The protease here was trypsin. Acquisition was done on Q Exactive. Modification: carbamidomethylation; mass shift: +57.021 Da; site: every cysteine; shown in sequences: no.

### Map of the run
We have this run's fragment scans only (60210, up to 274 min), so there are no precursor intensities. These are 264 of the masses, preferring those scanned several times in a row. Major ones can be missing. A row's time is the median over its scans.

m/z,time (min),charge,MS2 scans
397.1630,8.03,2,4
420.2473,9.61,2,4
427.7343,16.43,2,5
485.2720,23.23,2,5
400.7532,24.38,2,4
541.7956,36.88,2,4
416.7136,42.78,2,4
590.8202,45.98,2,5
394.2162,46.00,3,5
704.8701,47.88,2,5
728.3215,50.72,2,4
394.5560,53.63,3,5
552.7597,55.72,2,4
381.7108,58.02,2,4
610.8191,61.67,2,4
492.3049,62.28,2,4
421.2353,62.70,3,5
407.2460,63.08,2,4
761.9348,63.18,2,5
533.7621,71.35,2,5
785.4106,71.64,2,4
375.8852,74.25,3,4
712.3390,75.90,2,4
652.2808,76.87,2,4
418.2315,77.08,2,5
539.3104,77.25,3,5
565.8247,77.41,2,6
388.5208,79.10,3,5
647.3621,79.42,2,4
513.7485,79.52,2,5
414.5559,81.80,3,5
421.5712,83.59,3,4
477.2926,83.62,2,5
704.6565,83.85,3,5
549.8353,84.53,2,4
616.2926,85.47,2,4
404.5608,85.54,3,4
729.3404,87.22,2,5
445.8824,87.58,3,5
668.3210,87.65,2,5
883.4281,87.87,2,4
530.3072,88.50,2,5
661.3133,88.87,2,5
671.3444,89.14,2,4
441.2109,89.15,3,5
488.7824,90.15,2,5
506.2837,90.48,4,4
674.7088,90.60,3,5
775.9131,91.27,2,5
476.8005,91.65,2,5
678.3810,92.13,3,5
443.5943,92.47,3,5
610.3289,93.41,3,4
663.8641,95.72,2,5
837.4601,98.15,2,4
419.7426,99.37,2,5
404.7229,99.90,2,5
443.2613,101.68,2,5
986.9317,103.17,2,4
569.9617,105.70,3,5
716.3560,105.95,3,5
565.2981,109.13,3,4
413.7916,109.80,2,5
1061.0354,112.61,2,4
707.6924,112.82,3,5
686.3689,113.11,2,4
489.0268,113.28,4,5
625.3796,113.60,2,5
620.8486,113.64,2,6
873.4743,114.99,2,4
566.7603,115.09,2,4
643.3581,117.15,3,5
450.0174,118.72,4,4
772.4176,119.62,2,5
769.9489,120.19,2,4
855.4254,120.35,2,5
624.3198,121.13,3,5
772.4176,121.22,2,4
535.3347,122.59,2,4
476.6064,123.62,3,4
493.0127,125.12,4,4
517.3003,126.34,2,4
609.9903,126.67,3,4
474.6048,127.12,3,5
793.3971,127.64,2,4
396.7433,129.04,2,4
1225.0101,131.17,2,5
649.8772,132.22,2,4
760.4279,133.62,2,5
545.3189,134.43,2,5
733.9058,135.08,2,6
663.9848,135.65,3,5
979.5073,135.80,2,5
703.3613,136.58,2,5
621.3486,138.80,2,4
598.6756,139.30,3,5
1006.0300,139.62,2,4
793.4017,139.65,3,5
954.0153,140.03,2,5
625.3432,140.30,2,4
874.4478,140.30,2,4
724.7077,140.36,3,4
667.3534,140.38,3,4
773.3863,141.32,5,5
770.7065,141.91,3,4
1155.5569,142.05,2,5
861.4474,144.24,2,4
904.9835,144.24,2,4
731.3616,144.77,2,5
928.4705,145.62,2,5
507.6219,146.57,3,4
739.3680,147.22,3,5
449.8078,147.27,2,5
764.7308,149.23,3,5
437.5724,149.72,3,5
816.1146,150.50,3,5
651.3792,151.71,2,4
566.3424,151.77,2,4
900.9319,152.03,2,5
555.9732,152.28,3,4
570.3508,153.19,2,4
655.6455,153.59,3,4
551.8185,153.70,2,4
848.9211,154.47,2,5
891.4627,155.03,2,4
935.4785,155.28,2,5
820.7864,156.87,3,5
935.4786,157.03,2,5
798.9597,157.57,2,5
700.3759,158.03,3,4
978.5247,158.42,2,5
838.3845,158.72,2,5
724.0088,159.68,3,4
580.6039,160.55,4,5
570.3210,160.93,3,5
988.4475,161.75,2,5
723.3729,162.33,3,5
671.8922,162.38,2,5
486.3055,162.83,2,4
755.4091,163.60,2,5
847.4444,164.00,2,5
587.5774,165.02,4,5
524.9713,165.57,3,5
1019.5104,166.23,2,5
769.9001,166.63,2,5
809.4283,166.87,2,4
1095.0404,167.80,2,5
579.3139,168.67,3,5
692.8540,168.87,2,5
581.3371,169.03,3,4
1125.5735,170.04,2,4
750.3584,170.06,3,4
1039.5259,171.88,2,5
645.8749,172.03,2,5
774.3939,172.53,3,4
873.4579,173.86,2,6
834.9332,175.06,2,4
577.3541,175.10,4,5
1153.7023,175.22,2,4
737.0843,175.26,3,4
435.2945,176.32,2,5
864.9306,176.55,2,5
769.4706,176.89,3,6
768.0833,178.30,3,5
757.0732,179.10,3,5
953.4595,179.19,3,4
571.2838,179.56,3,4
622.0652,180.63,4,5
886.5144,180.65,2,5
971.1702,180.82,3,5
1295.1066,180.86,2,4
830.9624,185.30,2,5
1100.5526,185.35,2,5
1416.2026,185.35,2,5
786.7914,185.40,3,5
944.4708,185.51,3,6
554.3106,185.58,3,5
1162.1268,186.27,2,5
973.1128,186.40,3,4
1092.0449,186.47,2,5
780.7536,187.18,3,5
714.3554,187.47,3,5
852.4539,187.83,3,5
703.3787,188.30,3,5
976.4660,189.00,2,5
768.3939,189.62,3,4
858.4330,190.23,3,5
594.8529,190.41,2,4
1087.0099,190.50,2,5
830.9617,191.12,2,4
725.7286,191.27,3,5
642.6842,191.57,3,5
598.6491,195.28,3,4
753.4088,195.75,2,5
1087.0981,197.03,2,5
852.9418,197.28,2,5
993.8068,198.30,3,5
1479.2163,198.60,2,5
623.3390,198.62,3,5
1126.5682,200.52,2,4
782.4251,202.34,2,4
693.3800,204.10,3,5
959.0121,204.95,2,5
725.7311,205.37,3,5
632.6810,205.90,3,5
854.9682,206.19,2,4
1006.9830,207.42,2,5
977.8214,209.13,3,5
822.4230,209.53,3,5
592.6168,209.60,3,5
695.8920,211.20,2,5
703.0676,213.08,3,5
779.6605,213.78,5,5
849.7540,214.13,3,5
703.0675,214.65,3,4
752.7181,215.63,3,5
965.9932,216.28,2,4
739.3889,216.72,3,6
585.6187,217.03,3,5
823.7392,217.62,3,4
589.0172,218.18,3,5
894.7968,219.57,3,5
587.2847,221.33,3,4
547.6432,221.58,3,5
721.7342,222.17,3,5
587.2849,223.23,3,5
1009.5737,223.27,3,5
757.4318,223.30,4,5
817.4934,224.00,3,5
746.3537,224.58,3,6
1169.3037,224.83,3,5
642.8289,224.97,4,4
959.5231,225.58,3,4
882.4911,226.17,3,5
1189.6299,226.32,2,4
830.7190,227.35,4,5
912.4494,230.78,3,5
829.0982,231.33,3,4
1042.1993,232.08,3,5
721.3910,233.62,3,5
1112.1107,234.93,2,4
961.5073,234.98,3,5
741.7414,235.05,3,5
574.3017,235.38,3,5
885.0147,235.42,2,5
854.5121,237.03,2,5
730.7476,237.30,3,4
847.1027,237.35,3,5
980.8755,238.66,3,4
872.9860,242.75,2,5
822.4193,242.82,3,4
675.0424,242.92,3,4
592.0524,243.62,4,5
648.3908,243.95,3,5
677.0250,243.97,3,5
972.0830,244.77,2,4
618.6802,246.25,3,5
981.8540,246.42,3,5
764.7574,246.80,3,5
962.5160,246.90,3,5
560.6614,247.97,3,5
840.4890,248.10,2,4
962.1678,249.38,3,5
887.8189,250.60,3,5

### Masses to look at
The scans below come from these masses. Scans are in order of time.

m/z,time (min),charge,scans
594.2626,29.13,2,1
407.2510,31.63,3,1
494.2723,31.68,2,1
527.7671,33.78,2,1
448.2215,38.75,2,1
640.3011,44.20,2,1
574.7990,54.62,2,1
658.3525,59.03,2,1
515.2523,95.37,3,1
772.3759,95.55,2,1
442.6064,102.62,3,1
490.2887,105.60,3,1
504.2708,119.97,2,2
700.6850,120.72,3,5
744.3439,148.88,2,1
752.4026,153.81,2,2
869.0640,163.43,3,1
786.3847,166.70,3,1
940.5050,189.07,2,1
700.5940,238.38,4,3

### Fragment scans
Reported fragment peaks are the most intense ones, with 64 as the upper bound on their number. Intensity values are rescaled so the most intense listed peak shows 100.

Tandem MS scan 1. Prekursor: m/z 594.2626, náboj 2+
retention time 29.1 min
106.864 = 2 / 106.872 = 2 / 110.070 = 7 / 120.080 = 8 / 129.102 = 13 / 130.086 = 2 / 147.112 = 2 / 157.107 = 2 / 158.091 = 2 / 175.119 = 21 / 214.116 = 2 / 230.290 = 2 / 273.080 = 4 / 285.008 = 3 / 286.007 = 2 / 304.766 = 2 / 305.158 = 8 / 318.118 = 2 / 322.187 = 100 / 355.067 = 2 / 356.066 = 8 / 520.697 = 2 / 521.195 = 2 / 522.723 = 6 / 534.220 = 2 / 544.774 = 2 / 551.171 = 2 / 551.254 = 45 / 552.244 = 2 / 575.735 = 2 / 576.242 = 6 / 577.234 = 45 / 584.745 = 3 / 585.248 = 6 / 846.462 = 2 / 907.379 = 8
Peak annotations: none
Rank 1: unidentified

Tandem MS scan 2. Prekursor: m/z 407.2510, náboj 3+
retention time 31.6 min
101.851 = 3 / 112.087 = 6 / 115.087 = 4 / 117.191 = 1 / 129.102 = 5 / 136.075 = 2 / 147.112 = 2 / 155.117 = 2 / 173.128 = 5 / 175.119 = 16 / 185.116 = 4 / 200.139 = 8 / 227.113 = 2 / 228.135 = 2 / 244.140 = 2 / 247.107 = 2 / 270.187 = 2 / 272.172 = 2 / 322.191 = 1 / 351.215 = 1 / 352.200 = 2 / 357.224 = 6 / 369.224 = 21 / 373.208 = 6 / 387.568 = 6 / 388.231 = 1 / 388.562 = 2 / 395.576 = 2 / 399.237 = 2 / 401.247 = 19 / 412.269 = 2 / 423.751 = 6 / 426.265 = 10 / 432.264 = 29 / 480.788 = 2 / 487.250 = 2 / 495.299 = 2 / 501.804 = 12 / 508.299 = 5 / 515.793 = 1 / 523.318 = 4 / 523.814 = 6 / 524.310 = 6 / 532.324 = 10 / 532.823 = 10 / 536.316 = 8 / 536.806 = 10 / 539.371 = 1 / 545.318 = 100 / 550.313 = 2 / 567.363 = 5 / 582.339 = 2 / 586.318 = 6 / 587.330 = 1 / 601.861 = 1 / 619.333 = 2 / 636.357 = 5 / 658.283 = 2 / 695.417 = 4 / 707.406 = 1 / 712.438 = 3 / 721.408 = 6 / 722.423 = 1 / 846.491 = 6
Peak annotations:
112.087 → imm(R-NH3)
173.128 → a2
175.119 → y1
185.116 → y3++
244.140 → internal-SR
272.172 → y2
351.215 → y3-H2O
352.200 → y3-NH3
357.224 → b3
369.224 → y3
401.247 → precursor-H2O+++
423.751 → y7-NH3++
426.265 → b7++
432.264 → y7++
501.804 → y8-NH3++
508.299 → y4-NH3
523.318 → b9++
545.318 → y9-NH3++
567.363 → b5
636.357 → y5-NH3
695.417 → b6
846.491 → y7-NH3
Rank 1: LSRPLQRPPR - 0.90

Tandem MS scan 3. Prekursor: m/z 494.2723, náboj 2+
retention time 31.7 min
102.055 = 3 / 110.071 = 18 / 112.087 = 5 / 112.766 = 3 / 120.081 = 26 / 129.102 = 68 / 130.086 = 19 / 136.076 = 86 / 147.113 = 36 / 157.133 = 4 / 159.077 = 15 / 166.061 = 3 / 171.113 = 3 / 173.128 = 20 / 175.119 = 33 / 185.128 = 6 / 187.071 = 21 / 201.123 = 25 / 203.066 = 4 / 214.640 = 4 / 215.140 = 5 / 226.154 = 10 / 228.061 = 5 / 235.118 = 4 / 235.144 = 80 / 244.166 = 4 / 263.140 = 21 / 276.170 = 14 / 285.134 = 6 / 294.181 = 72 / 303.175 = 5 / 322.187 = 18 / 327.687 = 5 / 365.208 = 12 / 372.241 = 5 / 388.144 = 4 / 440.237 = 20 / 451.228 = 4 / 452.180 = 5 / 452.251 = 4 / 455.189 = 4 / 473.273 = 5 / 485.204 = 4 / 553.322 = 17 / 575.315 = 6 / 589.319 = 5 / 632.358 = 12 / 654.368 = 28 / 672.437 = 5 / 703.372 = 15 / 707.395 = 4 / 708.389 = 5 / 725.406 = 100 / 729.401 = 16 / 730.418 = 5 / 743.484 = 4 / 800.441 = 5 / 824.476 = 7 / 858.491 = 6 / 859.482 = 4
Peak annotations:
110.071 → imm(H)
112.087 → imm(R-NH3)
136.076 → imm(Y)
171.113 → internal-VA
175.119 → y1
215.140 → internal-TL
235.144 → a2
263.140 → b2
303.175 → y2
327.687 → y5++
440.237 → y3
553.322 → y4
654.368 → y5
707.395 → y6-H2O
725.406 → y6
824.476 → y7
Rank 1: YVATLHQR - 0.99

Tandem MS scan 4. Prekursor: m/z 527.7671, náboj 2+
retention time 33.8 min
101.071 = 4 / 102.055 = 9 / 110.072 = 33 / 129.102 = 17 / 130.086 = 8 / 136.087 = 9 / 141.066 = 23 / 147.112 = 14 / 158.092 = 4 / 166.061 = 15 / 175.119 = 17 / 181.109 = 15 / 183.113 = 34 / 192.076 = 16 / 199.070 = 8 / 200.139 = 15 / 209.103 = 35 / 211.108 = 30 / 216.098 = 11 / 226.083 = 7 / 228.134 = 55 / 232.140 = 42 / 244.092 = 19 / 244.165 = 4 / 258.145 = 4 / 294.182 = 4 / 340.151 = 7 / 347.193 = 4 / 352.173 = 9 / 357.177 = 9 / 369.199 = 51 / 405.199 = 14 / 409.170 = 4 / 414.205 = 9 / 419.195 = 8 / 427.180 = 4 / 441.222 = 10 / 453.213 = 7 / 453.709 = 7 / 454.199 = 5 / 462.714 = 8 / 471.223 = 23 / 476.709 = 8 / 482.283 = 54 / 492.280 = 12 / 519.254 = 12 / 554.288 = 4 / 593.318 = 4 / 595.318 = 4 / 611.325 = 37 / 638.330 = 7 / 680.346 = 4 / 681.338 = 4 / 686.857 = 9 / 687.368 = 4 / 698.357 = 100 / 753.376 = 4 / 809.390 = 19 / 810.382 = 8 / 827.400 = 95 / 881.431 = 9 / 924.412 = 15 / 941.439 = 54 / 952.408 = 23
Peak annotations:
102.055 → imm(E)
110.072 → imm(H)
158.092 → y1-NH3
175.119 → y1
200.139 → a2
211.108 → b2-NH3
216.098 → internal-NE-CO
226.083 → internal-NE-H2O
228.134 → b2
232.140 → y2
244.092 → internal-NE
340.151 → b3-NH3
352.173 → y3-NH3
357.177 → b3
369.199 → y3
405.199 → y7-H2O++
414.205 → y7++
427.180 → b4-NH3
462.714 → y8-NH3++
471.223 → y8++
482.283 → y4
519.254 → precursor-NH3++
593.318 → y5-H2O
611.325 → y5
680.346 → y6-H2O
698.357 → y6
809.390 → y7-H2O
827.400 → y7
924.412 → y8-NH3
941.439 → y8
Rank 1: LNESELHGR - 0.99

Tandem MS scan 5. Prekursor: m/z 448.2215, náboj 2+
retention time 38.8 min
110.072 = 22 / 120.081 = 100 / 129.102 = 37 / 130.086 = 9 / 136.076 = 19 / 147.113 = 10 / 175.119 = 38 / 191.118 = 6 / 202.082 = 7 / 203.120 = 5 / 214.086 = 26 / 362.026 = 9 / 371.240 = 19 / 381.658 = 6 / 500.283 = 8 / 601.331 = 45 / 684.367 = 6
Peak annotations: none
Rank 1: no peptide assigned

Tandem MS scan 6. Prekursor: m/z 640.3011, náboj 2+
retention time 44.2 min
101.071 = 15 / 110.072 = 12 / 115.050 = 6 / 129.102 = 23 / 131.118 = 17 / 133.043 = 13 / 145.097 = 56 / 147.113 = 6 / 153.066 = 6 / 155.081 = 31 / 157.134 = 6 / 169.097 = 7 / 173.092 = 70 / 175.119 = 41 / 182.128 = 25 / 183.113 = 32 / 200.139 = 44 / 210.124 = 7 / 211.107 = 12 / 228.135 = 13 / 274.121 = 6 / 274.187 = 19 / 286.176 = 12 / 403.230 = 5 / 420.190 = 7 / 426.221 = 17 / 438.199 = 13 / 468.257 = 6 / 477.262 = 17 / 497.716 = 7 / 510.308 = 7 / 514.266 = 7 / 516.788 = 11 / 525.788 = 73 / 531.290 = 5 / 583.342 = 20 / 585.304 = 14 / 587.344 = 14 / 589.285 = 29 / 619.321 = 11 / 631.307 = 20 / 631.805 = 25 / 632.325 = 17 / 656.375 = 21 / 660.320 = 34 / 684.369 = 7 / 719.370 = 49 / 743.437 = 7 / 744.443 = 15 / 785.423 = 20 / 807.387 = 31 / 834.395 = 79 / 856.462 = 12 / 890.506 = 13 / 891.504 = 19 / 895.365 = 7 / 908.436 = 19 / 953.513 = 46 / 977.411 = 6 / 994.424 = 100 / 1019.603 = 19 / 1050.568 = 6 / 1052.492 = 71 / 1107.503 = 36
Peak annotations:
101.071 → imm(Q)
133.043 → imm(C(cam))
145.097 → a2
155.081 → b2-H2O
173.092 → b2
175.119 → y1
274.187 → y2
286.176 → b3
403.230 → y3
497.716 → y8++
514.266 → y4-NH3
531.290 → y4
719.370 → y6
834.395 → y7
994.424 → y8
1107.503 → y9
Rank 1: TALCDSTQEVR - 0.99

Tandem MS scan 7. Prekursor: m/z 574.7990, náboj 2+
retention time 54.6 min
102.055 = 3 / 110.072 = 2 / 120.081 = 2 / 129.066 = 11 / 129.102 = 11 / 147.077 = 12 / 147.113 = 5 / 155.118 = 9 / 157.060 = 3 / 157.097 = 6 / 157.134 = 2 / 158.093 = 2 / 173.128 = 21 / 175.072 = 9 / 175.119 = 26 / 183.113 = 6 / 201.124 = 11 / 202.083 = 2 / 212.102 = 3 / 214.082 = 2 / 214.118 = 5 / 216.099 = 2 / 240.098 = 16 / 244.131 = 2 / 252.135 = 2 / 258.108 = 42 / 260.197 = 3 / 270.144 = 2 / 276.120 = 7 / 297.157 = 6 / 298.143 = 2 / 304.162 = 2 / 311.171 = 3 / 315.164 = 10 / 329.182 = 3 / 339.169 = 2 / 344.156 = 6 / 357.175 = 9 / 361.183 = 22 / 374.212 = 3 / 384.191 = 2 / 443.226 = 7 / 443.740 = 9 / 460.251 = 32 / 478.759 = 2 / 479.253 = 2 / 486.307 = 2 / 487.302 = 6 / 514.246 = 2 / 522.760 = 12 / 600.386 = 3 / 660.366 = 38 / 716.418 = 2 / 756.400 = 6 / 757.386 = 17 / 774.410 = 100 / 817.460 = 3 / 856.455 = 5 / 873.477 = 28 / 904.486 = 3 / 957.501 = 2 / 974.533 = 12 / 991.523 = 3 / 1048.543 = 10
Peak annotations:
102.055 → imm(E)
147.077 → a2
157.060 → b2-H2O
158.093 → y1-NH3
173.128 → internal-TV-CO
175.072 → b2
175.119 → y1
183.113 → internal-TV-H2O
201.124 → internal-TV
202.083 → internal-NS
214.118 → internal-VN
258.108 → b3-H2O
276.120 → b3
297.157 → internal-TVN-H2O
304.162 → y2
315.164 → internal-TVN
344.156 → y3-NH3
357.175 → b4-H2O
361.183 → y3
443.226 → y4-NH3
460.251 → y4
478.759 → y9-H2O++
479.253 → y9-NH3++
660.366 → y6
756.400 → y7-H2O
757.386 → y7-NH3
774.410 → y7
856.455 → y8-NH3
873.477 → y8
957.501 → y9-NH3
974.533 → y9
Rank 1: SSTVNSIVGER - 0.99
Likely interfering peptide: VGSSTDLIAQR (2+), giving b2 157.097, b3 244.131, y3 374.212, y4 487.302, y5 600.386

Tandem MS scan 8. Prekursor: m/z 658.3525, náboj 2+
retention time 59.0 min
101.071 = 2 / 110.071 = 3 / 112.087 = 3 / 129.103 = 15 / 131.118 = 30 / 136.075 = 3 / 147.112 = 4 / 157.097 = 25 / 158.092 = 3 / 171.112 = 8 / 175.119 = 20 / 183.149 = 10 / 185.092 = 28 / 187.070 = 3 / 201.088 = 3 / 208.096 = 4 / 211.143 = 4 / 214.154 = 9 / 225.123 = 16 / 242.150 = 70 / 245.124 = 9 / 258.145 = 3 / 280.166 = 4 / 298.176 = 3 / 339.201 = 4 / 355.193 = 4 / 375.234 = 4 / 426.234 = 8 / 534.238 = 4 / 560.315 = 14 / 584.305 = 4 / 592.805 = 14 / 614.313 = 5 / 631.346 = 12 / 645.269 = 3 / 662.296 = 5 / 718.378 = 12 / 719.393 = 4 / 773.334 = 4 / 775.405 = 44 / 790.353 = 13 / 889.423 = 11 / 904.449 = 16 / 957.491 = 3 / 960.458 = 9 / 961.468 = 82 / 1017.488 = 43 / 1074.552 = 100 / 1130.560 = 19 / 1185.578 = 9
Peak annotations:
101.071 → imm(Q)
112.087 → imm(R-NH3)
158.092 → y1-NH3
171.112 → internal-LG
175.119 → y1
187.070 → internal-GE
214.154 → a2
225.123 → b2-NH3
242.150 → b2
375.234 → y3
560.315 → y5
592.805 → y12-H2O++
631.346 → y6
718.378 → y7
775.405 → y8
904.449 → y9
961.468 → y10
1074.552 → y11
1185.578 → y12-NH3
Rank 1: IQLGEGSAGQVTR - 0.99

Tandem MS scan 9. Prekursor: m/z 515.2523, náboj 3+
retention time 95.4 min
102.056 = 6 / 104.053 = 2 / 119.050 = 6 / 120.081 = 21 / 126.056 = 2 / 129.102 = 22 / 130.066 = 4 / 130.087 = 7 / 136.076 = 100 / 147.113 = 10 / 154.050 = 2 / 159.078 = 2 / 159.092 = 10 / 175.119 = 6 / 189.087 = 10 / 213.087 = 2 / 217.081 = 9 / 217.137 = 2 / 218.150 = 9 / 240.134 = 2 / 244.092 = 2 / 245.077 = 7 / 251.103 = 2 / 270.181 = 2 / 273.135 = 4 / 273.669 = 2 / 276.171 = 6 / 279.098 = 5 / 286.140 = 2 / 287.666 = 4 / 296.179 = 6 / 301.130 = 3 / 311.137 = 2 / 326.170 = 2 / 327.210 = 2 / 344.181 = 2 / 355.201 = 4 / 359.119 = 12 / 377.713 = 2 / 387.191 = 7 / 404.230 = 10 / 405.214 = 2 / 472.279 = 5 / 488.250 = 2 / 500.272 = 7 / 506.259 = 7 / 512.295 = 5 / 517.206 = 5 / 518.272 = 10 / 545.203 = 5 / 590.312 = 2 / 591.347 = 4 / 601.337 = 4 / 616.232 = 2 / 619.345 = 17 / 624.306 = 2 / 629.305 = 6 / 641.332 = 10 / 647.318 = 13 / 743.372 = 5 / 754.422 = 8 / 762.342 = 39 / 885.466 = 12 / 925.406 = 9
Peak annotations:
102.056 → imm(E)
120.081 → imm(F)
129.102 → y1-H2O
130.087 → y1-NH3
136.076 → imm(Y)
147.113 → y1
159.092 → imm(W)
217.081 → internal-DE-CO
218.150 → y2
244.092 → internal-EN
245.077 → internal-DE
251.103 → internal-YD-CO
273.135 → internal-NW-CO
276.171 → b2
279.098 → internal-YD
301.130 → internal-NW
326.170 → internal-ETL-H2O
344.181 → internal-ETL
359.119 → internal-DEN
404.230 → y3
405.214 → b3
472.279 → internal-KETL
488.250 → b4-H2O
506.259 → b4
518.272 → y4
545.203 → internal-DENW
591.347 → a5
601.337 → b5-H2O
619.345 → b5
629.305 → y5-H2O
647.318 → y5
762.342 → y6
925.406 → y7
Rank 1: FKETLYDENWAK - 0.99

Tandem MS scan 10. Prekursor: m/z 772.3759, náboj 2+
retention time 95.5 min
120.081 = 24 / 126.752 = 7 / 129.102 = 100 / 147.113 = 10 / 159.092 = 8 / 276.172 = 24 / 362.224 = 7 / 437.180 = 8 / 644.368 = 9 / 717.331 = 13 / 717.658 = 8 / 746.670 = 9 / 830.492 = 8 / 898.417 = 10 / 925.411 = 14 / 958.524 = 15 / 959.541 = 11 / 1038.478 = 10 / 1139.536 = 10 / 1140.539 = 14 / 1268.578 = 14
Same neutral mass as scan 9, at another charge and at about the same time. The peaks in common include that scan's b2, y1 and y7.
Peak annotations:
120.081 → imm(F)
129.102 → y1-H2O
147.113 → y1
159.092 → imm(W)
276.172 → b2
925.411 → y7
1038.478 → y8
1139.536 → y9
1140.539 → b9
1268.578 → y10
Rank 1: FKETLYDENWAK - 0.99

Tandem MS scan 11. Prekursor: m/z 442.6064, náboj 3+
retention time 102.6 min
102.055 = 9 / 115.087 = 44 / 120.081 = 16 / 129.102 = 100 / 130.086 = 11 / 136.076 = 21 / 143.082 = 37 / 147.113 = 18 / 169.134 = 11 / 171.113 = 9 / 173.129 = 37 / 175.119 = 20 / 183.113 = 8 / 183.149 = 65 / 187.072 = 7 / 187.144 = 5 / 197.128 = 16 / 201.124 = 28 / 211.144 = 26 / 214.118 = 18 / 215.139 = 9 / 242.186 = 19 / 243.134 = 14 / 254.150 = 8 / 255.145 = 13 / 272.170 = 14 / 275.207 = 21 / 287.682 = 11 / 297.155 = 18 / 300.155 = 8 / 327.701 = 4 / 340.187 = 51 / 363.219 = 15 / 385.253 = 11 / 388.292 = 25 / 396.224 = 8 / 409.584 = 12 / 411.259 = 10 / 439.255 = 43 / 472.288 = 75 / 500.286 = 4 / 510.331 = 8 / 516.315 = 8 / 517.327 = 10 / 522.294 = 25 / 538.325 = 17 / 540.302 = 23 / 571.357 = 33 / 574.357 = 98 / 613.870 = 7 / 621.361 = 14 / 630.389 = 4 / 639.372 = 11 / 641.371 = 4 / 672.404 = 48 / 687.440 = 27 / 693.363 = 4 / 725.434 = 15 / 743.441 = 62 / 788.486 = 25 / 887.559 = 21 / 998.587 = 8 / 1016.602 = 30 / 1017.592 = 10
Peak annotations:
102.055 → imm(E)
129.102 → y1-H2O
130.086 → y1-NH3
147.113 → y1
169.134 → a2
197.128 → b2
275.207 → y2
287.682 → y5++
300.155 → internal-IGE
340.187 → internal-PIE
388.292 → y3
409.584 → y11+++
411.259 → a4
439.255 → b4
500.286 → y9-NH3++
510.331 → a5
538.325 → b5
540.302 → internal-PIEVT
574.357 → y5
613.870 → y11++
621.361 → b6-H2O
639.372 → b6
687.440 → y6
788.486 → y7
887.559 → y8
998.587 → y9-H2O
1016.602 → y9
Rank 1: VPIEVTIGELKK - 0.99

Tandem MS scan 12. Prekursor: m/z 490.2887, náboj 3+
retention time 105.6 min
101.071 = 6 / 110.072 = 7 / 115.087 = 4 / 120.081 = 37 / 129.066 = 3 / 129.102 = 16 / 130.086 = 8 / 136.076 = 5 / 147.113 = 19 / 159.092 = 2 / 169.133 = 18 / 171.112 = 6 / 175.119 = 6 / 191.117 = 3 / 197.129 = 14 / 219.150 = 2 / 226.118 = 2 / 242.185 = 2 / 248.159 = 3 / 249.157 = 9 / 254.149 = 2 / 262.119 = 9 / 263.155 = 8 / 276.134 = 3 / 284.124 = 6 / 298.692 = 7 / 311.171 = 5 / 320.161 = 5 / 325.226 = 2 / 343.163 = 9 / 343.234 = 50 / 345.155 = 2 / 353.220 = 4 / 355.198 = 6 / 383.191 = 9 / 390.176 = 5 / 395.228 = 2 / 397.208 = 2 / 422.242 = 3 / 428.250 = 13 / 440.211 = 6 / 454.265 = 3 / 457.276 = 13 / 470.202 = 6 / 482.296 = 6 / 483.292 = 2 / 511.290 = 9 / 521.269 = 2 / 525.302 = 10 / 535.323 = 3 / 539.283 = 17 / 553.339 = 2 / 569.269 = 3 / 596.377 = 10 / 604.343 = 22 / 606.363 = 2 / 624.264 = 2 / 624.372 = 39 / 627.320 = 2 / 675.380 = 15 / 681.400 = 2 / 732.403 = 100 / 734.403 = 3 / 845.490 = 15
Peak annotations:
101.071 → internal-GA-CO
120.081 → imm(F)
129.066 → internal-GA
129.102 → y1-H2O
130.086 → y1-NH3
147.113 → y1
169.133 → internal-PV-CO
171.112 → internal-IG
197.129 → internal-PV
242.185 → b2
254.149 → b5-H2O++
262.119 → internal-FN
263.155 → b5++
276.134 → internal-GAF
284.124 → internal-DAP
311.171 → internal-NPV
343.234 → y3
383.191 → internal-DAPV
390.176 → internal-GAFN
428.250 → b4
457.276 → y4
525.302 → b5
596.377 → a6
604.343 → y5
606.363 → b6-H2O
624.372 → b6
675.380 → y6
732.403 → y7
845.490 → y8
Rank 1: LKDAPVIGAFNPVK - 0.99

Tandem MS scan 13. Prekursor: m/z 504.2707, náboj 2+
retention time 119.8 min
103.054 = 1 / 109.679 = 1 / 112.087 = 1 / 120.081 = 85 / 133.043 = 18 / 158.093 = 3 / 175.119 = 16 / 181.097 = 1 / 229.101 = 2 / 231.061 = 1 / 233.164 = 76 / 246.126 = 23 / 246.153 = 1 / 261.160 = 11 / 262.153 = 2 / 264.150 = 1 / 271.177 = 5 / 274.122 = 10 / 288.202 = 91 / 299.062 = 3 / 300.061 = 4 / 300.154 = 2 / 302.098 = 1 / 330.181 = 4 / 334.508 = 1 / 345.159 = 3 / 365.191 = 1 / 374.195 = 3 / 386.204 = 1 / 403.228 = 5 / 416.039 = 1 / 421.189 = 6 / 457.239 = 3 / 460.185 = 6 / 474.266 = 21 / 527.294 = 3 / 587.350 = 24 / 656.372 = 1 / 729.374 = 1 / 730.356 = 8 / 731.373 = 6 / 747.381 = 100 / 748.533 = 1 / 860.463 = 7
Peak annotations:
112.087 → imm(R-NH3)
120.081 → imm(F)
133.043 → imm(C(cam))
158.093 → y1-NH3
175.119 → y1
233.164 → a2
246.126 → internal-IC-CO
261.160 → b2
271.177 → y2-NH3
274.122 → internal-IC
288.202 → y2
300.154 → internal-IAD
345.159 → internal-CIA
365.191 → y6-H2O++
374.195 → y6++
386.204 → y3-NH3
403.228 → y3
421.189 → b3
457.239 → y4-NH3
460.185 → internal-CIAD
474.266 → y4
587.350 → y5
729.374 → y6-H2O
730.356 → y6-NH3
747.381 → y6
860.463 → y7
Rank 1: FICIADLR - 0.99

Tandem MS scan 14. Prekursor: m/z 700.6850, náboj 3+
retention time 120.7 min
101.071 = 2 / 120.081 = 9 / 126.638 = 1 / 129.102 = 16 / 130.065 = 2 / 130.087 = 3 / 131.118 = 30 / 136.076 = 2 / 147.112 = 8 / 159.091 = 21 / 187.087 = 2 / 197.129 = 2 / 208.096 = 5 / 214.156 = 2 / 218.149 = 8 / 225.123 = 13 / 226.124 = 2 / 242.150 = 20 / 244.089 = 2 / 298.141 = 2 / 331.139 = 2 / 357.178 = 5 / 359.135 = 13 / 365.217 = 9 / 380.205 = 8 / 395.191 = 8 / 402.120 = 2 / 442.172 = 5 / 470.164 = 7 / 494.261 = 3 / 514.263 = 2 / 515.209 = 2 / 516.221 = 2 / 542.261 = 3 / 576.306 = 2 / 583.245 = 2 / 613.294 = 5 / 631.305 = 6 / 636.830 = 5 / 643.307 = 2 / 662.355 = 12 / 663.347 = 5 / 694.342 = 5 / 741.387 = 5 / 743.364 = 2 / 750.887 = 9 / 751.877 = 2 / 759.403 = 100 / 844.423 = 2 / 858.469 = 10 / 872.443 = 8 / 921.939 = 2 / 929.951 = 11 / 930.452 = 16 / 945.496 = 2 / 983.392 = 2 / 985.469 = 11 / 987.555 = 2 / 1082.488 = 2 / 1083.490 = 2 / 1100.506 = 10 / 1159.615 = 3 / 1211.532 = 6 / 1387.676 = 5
Peak annotations:
101.071 → imm(Q)
120.081 → imm(F)
129.102 → y1-H2O
130.087 → y1-NH3
147.112 → y1
159.091 → imm(W)
197.129 → internal-VP
214.156 → a2
218.149 → y2
225.123 → b2-NH3
242.150 → b2
298.141 → internal-PAE
357.178 → b3
359.135 → internal-DGW
365.217 → y3
380.205 → y7++
395.191 → internal-PPAE
494.261 → y4
542.261 → internal-PPAEF
583.245 → b5-NH3
613.294 → internal-PPAEFA
636.830 → y12++
662.355 → y6
694.342 → y13++
741.387 → y7-H2O
750.887 → y14++
759.403 → y7
858.469 → y8
872.443 → y16++
929.951 → y17++
930.452 → y17++ M+1
985.469 → y18-NH3++
1387.676 → y13
Rank 1: LQDGWLDNGDKVPPAEFAK - 0.99

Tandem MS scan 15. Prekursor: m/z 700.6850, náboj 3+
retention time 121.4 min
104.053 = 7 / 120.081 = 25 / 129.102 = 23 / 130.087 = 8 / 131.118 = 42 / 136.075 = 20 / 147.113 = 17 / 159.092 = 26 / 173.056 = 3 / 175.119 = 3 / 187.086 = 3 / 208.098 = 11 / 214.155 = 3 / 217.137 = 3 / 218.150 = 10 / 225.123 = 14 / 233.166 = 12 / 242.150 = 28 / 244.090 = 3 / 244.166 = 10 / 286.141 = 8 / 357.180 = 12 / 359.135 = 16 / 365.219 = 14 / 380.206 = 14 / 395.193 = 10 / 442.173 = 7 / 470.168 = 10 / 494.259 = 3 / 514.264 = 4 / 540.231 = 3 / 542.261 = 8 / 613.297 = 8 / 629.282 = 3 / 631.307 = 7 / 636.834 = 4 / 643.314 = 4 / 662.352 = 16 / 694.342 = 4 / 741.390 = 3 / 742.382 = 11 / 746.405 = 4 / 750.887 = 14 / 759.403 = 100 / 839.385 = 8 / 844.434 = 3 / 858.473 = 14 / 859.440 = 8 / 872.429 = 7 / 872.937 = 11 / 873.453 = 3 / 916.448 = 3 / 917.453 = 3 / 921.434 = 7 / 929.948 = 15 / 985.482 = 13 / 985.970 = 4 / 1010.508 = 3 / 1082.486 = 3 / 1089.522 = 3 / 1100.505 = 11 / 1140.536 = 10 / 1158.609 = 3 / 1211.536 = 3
The same precursor as scan 14. Shared peaks include that scan's y7, y7++, y8, y12++, y13++, y14++, y16++ and y17++.
Peak annotations:
120.081 → imm(F)
129.102 → y1-H2O
130.087 → y1-NH3
147.113 → y1
159.092 → imm(W)
173.056 → internal-DG
214.155 → a2
218.150 → y2
225.123 → b2-NH3
242.150 → b2
357.180 → b3
359.135 → internal-DGW
365.219 → y3
380.206 → y7++
395.193 → internal-PPAE
494.259 → y4
542.261 → internal-PPAEF
613.297 → internal-PPAEFA
636.834 → y12++
662.352 → y6
694.342 → y13++
741.390 → y7-H2O
742.382 → y7-NH3
750.887 → y14++
759.403 → y7
858.473 → y8
872.429 → y16++
872.937 → y16++ M+1
921.434 → y17-NH3++
929.948 → y17++
985.482 → y18-NH3++
1158.609 → y11
Rank 1: LQDGWLDNGDKVPPAEFAK - 0.99

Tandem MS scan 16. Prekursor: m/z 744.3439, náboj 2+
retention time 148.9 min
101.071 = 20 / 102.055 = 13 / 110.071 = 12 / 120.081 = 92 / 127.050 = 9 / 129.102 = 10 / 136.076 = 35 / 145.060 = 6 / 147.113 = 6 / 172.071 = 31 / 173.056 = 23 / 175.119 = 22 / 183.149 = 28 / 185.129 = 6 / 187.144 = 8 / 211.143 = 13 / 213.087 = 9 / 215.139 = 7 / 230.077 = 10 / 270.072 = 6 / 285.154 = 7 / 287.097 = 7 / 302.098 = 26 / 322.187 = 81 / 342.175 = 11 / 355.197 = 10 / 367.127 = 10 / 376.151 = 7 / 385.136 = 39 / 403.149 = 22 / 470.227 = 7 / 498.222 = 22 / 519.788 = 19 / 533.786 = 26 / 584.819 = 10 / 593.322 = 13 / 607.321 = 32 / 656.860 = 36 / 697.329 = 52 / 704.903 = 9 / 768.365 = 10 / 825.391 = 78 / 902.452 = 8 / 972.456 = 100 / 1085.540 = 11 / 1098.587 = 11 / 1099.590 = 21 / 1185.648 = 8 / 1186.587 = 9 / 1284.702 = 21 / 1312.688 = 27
Peak annotations:
102.055 → imm(E)
120.081 → imm(F)
136.076 → imm(Y)
145.060 → a2
173.056 → b2
175.119 → y1
187.144 → internal-TL-CO
215.139 → internal-TL
302.098 → b3
322.187 → y2
376.151 → internal-PYD
385.136 → b4-H2O
403.149 → b4
498.222 → b5-H2O
697.329 → y5
768.365 → y6
825.391 → y7
972.456 → y8
1085.540 → y9
1186.587 → y10
Rank 1: DGETLFGAPYDFR - 0.99

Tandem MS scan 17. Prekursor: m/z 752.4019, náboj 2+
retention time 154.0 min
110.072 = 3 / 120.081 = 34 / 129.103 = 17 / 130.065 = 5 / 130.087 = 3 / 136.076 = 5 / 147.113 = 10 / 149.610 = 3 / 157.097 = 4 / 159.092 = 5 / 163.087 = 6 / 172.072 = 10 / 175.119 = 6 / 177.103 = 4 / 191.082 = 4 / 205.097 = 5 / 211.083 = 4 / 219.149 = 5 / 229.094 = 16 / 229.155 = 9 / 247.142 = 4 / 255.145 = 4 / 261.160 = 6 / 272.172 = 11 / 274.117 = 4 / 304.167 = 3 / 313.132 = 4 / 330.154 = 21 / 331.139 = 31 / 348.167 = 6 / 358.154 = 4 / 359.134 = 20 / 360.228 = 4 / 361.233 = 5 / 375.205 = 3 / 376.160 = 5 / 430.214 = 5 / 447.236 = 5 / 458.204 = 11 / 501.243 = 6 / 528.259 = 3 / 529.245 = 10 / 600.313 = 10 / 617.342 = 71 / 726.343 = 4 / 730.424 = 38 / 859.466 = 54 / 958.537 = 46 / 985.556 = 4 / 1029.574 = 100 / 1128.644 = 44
Peak annotations:
120.081 → imm(F)
172.072 → b2
175.119 → y1
177.103 → internal-GF-CO
205.097 → internal-GF
211.083 → b3-H2O
219.149 → internal-FV-CO
229.094 → b3
247.142 → internal-FV
255.145 → y2-NH3
272.172 → y2
304.167 → internal-GFV
348.167 → a4
358.154 → b4-H2O
359.134 → b4-NH3
375.205 → internal-GFVA
376.160 → b4
458.204 → b5-NH3
528.259 → b6-H2O
529.245 → b6-NH3
600.313 → y5-NH3
617.342 → y5
730.424 → y6
859.466 → y7
958.537 → y8
1029.574 → y9
1128.644 → y10
Rank 1: GNGFVAVEIPFTPR - 0.98

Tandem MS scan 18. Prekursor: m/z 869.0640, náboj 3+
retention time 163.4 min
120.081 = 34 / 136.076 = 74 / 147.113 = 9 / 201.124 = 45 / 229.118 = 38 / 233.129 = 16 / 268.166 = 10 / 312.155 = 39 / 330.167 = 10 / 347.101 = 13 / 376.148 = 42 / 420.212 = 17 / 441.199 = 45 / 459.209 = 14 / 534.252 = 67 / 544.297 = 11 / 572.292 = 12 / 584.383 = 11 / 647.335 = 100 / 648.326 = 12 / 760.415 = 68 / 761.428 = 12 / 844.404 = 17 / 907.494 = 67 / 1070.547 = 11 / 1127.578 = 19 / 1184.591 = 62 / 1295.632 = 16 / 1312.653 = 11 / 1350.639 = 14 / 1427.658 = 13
Peak annotations:
120.081 → imm(F)
136.076 → imm(Y)
147.113 → y1
201.124 → a2
229.118 → b2
312.155 → b3-H2O
330.167 → b3
347.101 → internal-GEC
376.148 → internal-PYD
420.212 → y4
441.199 → b4-H2O
459.209 → b4
534.252 → y5
544.297 → a5
572.292 → b5
647.335 → y6
648.326 → y12-NH3++
760.415 → y7
844.404 → y15++
907.494 → y8
1070.547 → y9
1127.578 → y10
1184.591 → y11
1295.632 → y12-NH3
1312.653 → y12
Rank 1: DLTELGECPYDQGGYFIINGSEK - 0.99

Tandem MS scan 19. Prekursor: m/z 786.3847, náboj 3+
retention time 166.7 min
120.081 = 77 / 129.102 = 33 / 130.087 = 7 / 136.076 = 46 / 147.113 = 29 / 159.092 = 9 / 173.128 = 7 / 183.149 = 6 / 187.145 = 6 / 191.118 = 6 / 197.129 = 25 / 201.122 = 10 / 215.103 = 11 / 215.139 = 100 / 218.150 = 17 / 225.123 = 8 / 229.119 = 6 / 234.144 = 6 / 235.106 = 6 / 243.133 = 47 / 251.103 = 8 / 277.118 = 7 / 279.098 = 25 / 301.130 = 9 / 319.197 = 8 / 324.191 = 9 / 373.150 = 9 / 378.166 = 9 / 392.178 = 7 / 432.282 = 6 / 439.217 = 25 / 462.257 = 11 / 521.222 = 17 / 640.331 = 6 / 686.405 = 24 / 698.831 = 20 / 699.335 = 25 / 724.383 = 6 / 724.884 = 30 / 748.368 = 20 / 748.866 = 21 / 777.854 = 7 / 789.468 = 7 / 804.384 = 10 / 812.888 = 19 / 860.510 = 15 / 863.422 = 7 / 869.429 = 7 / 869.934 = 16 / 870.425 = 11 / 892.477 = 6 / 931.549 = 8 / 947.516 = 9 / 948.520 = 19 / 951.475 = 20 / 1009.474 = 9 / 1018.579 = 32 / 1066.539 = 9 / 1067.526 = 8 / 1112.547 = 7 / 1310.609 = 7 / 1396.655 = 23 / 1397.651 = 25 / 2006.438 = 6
Peak annotations: none
Rank 1: no confident match

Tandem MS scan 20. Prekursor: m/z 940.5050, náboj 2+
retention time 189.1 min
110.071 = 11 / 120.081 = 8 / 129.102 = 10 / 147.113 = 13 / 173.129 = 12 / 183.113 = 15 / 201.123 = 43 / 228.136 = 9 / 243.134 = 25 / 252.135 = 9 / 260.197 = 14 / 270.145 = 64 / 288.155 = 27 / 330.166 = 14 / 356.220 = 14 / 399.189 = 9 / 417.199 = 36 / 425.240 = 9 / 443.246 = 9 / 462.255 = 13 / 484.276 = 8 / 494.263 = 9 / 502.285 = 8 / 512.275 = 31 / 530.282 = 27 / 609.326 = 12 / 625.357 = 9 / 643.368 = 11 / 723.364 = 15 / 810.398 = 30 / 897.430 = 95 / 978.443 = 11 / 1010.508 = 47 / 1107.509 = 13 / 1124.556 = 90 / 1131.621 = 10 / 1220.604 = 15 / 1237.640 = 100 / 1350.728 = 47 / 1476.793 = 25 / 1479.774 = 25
Peak annotations:
120.081 → imm(F)
129.102 → y1-H2O
147.113 → y1
173.129 → a2
183.113 → b2-H2O
201.123 → b2
228.136 → internal-LN
243.134 → internal-LE
260.197 → y2
270.145 → b3-H2O
288.155 → b3
330.166 → internal-SLE
356.220 → internal-LEI
417.199 → internal-SSLE
443.246 → internal-SLEI
462.255 → y4
502.285 → a5
512.275 → b5-H2O
530.282 → b5
609.326 → y5
625.357 → b6-H2O
643.368 → b6
723.364 → y6
810.398 → y7
897.430 → y8
1010.508 → y9
1124.556 → y10
1220.604 → y11-NH3
1237.640 → y11
1350.728 → y12
1479.774 → y13
Rank 1: LSSLEILNLSSNFSDLK - 0.99

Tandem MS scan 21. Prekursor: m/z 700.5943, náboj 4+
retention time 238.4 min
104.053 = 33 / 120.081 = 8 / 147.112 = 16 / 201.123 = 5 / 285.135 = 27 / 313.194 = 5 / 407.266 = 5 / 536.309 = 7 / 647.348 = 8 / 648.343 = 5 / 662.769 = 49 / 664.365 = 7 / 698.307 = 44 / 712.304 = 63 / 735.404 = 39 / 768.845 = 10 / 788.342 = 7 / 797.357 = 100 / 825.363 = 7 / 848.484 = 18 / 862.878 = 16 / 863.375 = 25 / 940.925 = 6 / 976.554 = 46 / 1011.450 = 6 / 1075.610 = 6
Peak annotations:
104.053 → imm(M)
120.081 → imm(F)
147.112 → y1
285.135 → b2
407.266 → y3
536.309 → y4
662.769 → b14++
664.365 → y5
712.304 → b15++
735.404 → y6
768.845 → b16++
797.357 → b17++
848.484 → y7
862.878 → b18++
863.375 → b18++ M+1
940.925 → b20++
976.554 → y9
1075.610 → y10
Rank 1: FHQGESGEHGSGGGVLGMVGALAQEFLK - 0.99

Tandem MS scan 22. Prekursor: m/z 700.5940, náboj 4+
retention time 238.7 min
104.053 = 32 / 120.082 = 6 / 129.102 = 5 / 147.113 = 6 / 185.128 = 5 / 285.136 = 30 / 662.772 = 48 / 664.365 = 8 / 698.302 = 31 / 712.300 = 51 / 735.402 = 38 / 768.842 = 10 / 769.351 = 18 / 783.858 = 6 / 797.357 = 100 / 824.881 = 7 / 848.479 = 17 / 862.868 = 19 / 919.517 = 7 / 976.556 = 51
Same precursor as scan 21 and at about the same time. The peaks in common include scan 21's b16++, b17++, b18++, y1, y5, y6, y7 and y9.
Peak annotations:
104.053 → imm(M)
120.082 → imm(F)
129.102 → y1-H2O
147.113 → y1
185.128 → internal-AL
285.136 → b2
662.772 → b14++
664.365 → y5
712.300 → b15++
735.402 → y6
768.842 → b16++
797.357 → b17++
848.479 → y7
862.868 → b18++
919.517 → y8
976.556 → y9
Rank 1: FHQGESGEHGSGGGVLGMVGALAQEFLK - 0.90

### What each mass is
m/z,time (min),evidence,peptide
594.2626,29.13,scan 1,unknown
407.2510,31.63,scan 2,LSRPLQRPPR
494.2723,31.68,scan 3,YVATLHQR
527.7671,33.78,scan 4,LNESELHGR
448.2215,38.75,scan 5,unknown
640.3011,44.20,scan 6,TALCDSTQEVR
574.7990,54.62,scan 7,SSTVNSIVGER
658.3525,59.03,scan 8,IQLGEGSAGQVTR
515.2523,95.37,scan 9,FKETLYDENWAK
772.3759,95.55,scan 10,FKETLYDENWAK
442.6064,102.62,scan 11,VPIEVTIGELKK
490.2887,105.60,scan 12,LKDAPVIGAFNPVK
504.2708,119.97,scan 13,FICIADLR
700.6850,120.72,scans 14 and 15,LQDGWLDNGDKVPPAEFAK
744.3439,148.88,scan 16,DGETLFGAPYDFR
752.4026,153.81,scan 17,GNGFVAVEIPFTPR
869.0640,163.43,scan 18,DLTELGECPYDQGGYFIINGSEK
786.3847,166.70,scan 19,unknown
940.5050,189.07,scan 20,LSSLEILNLSSNFSDLK
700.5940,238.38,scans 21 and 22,FHQGESGEHGSGGGVLGMVGALAQEFLK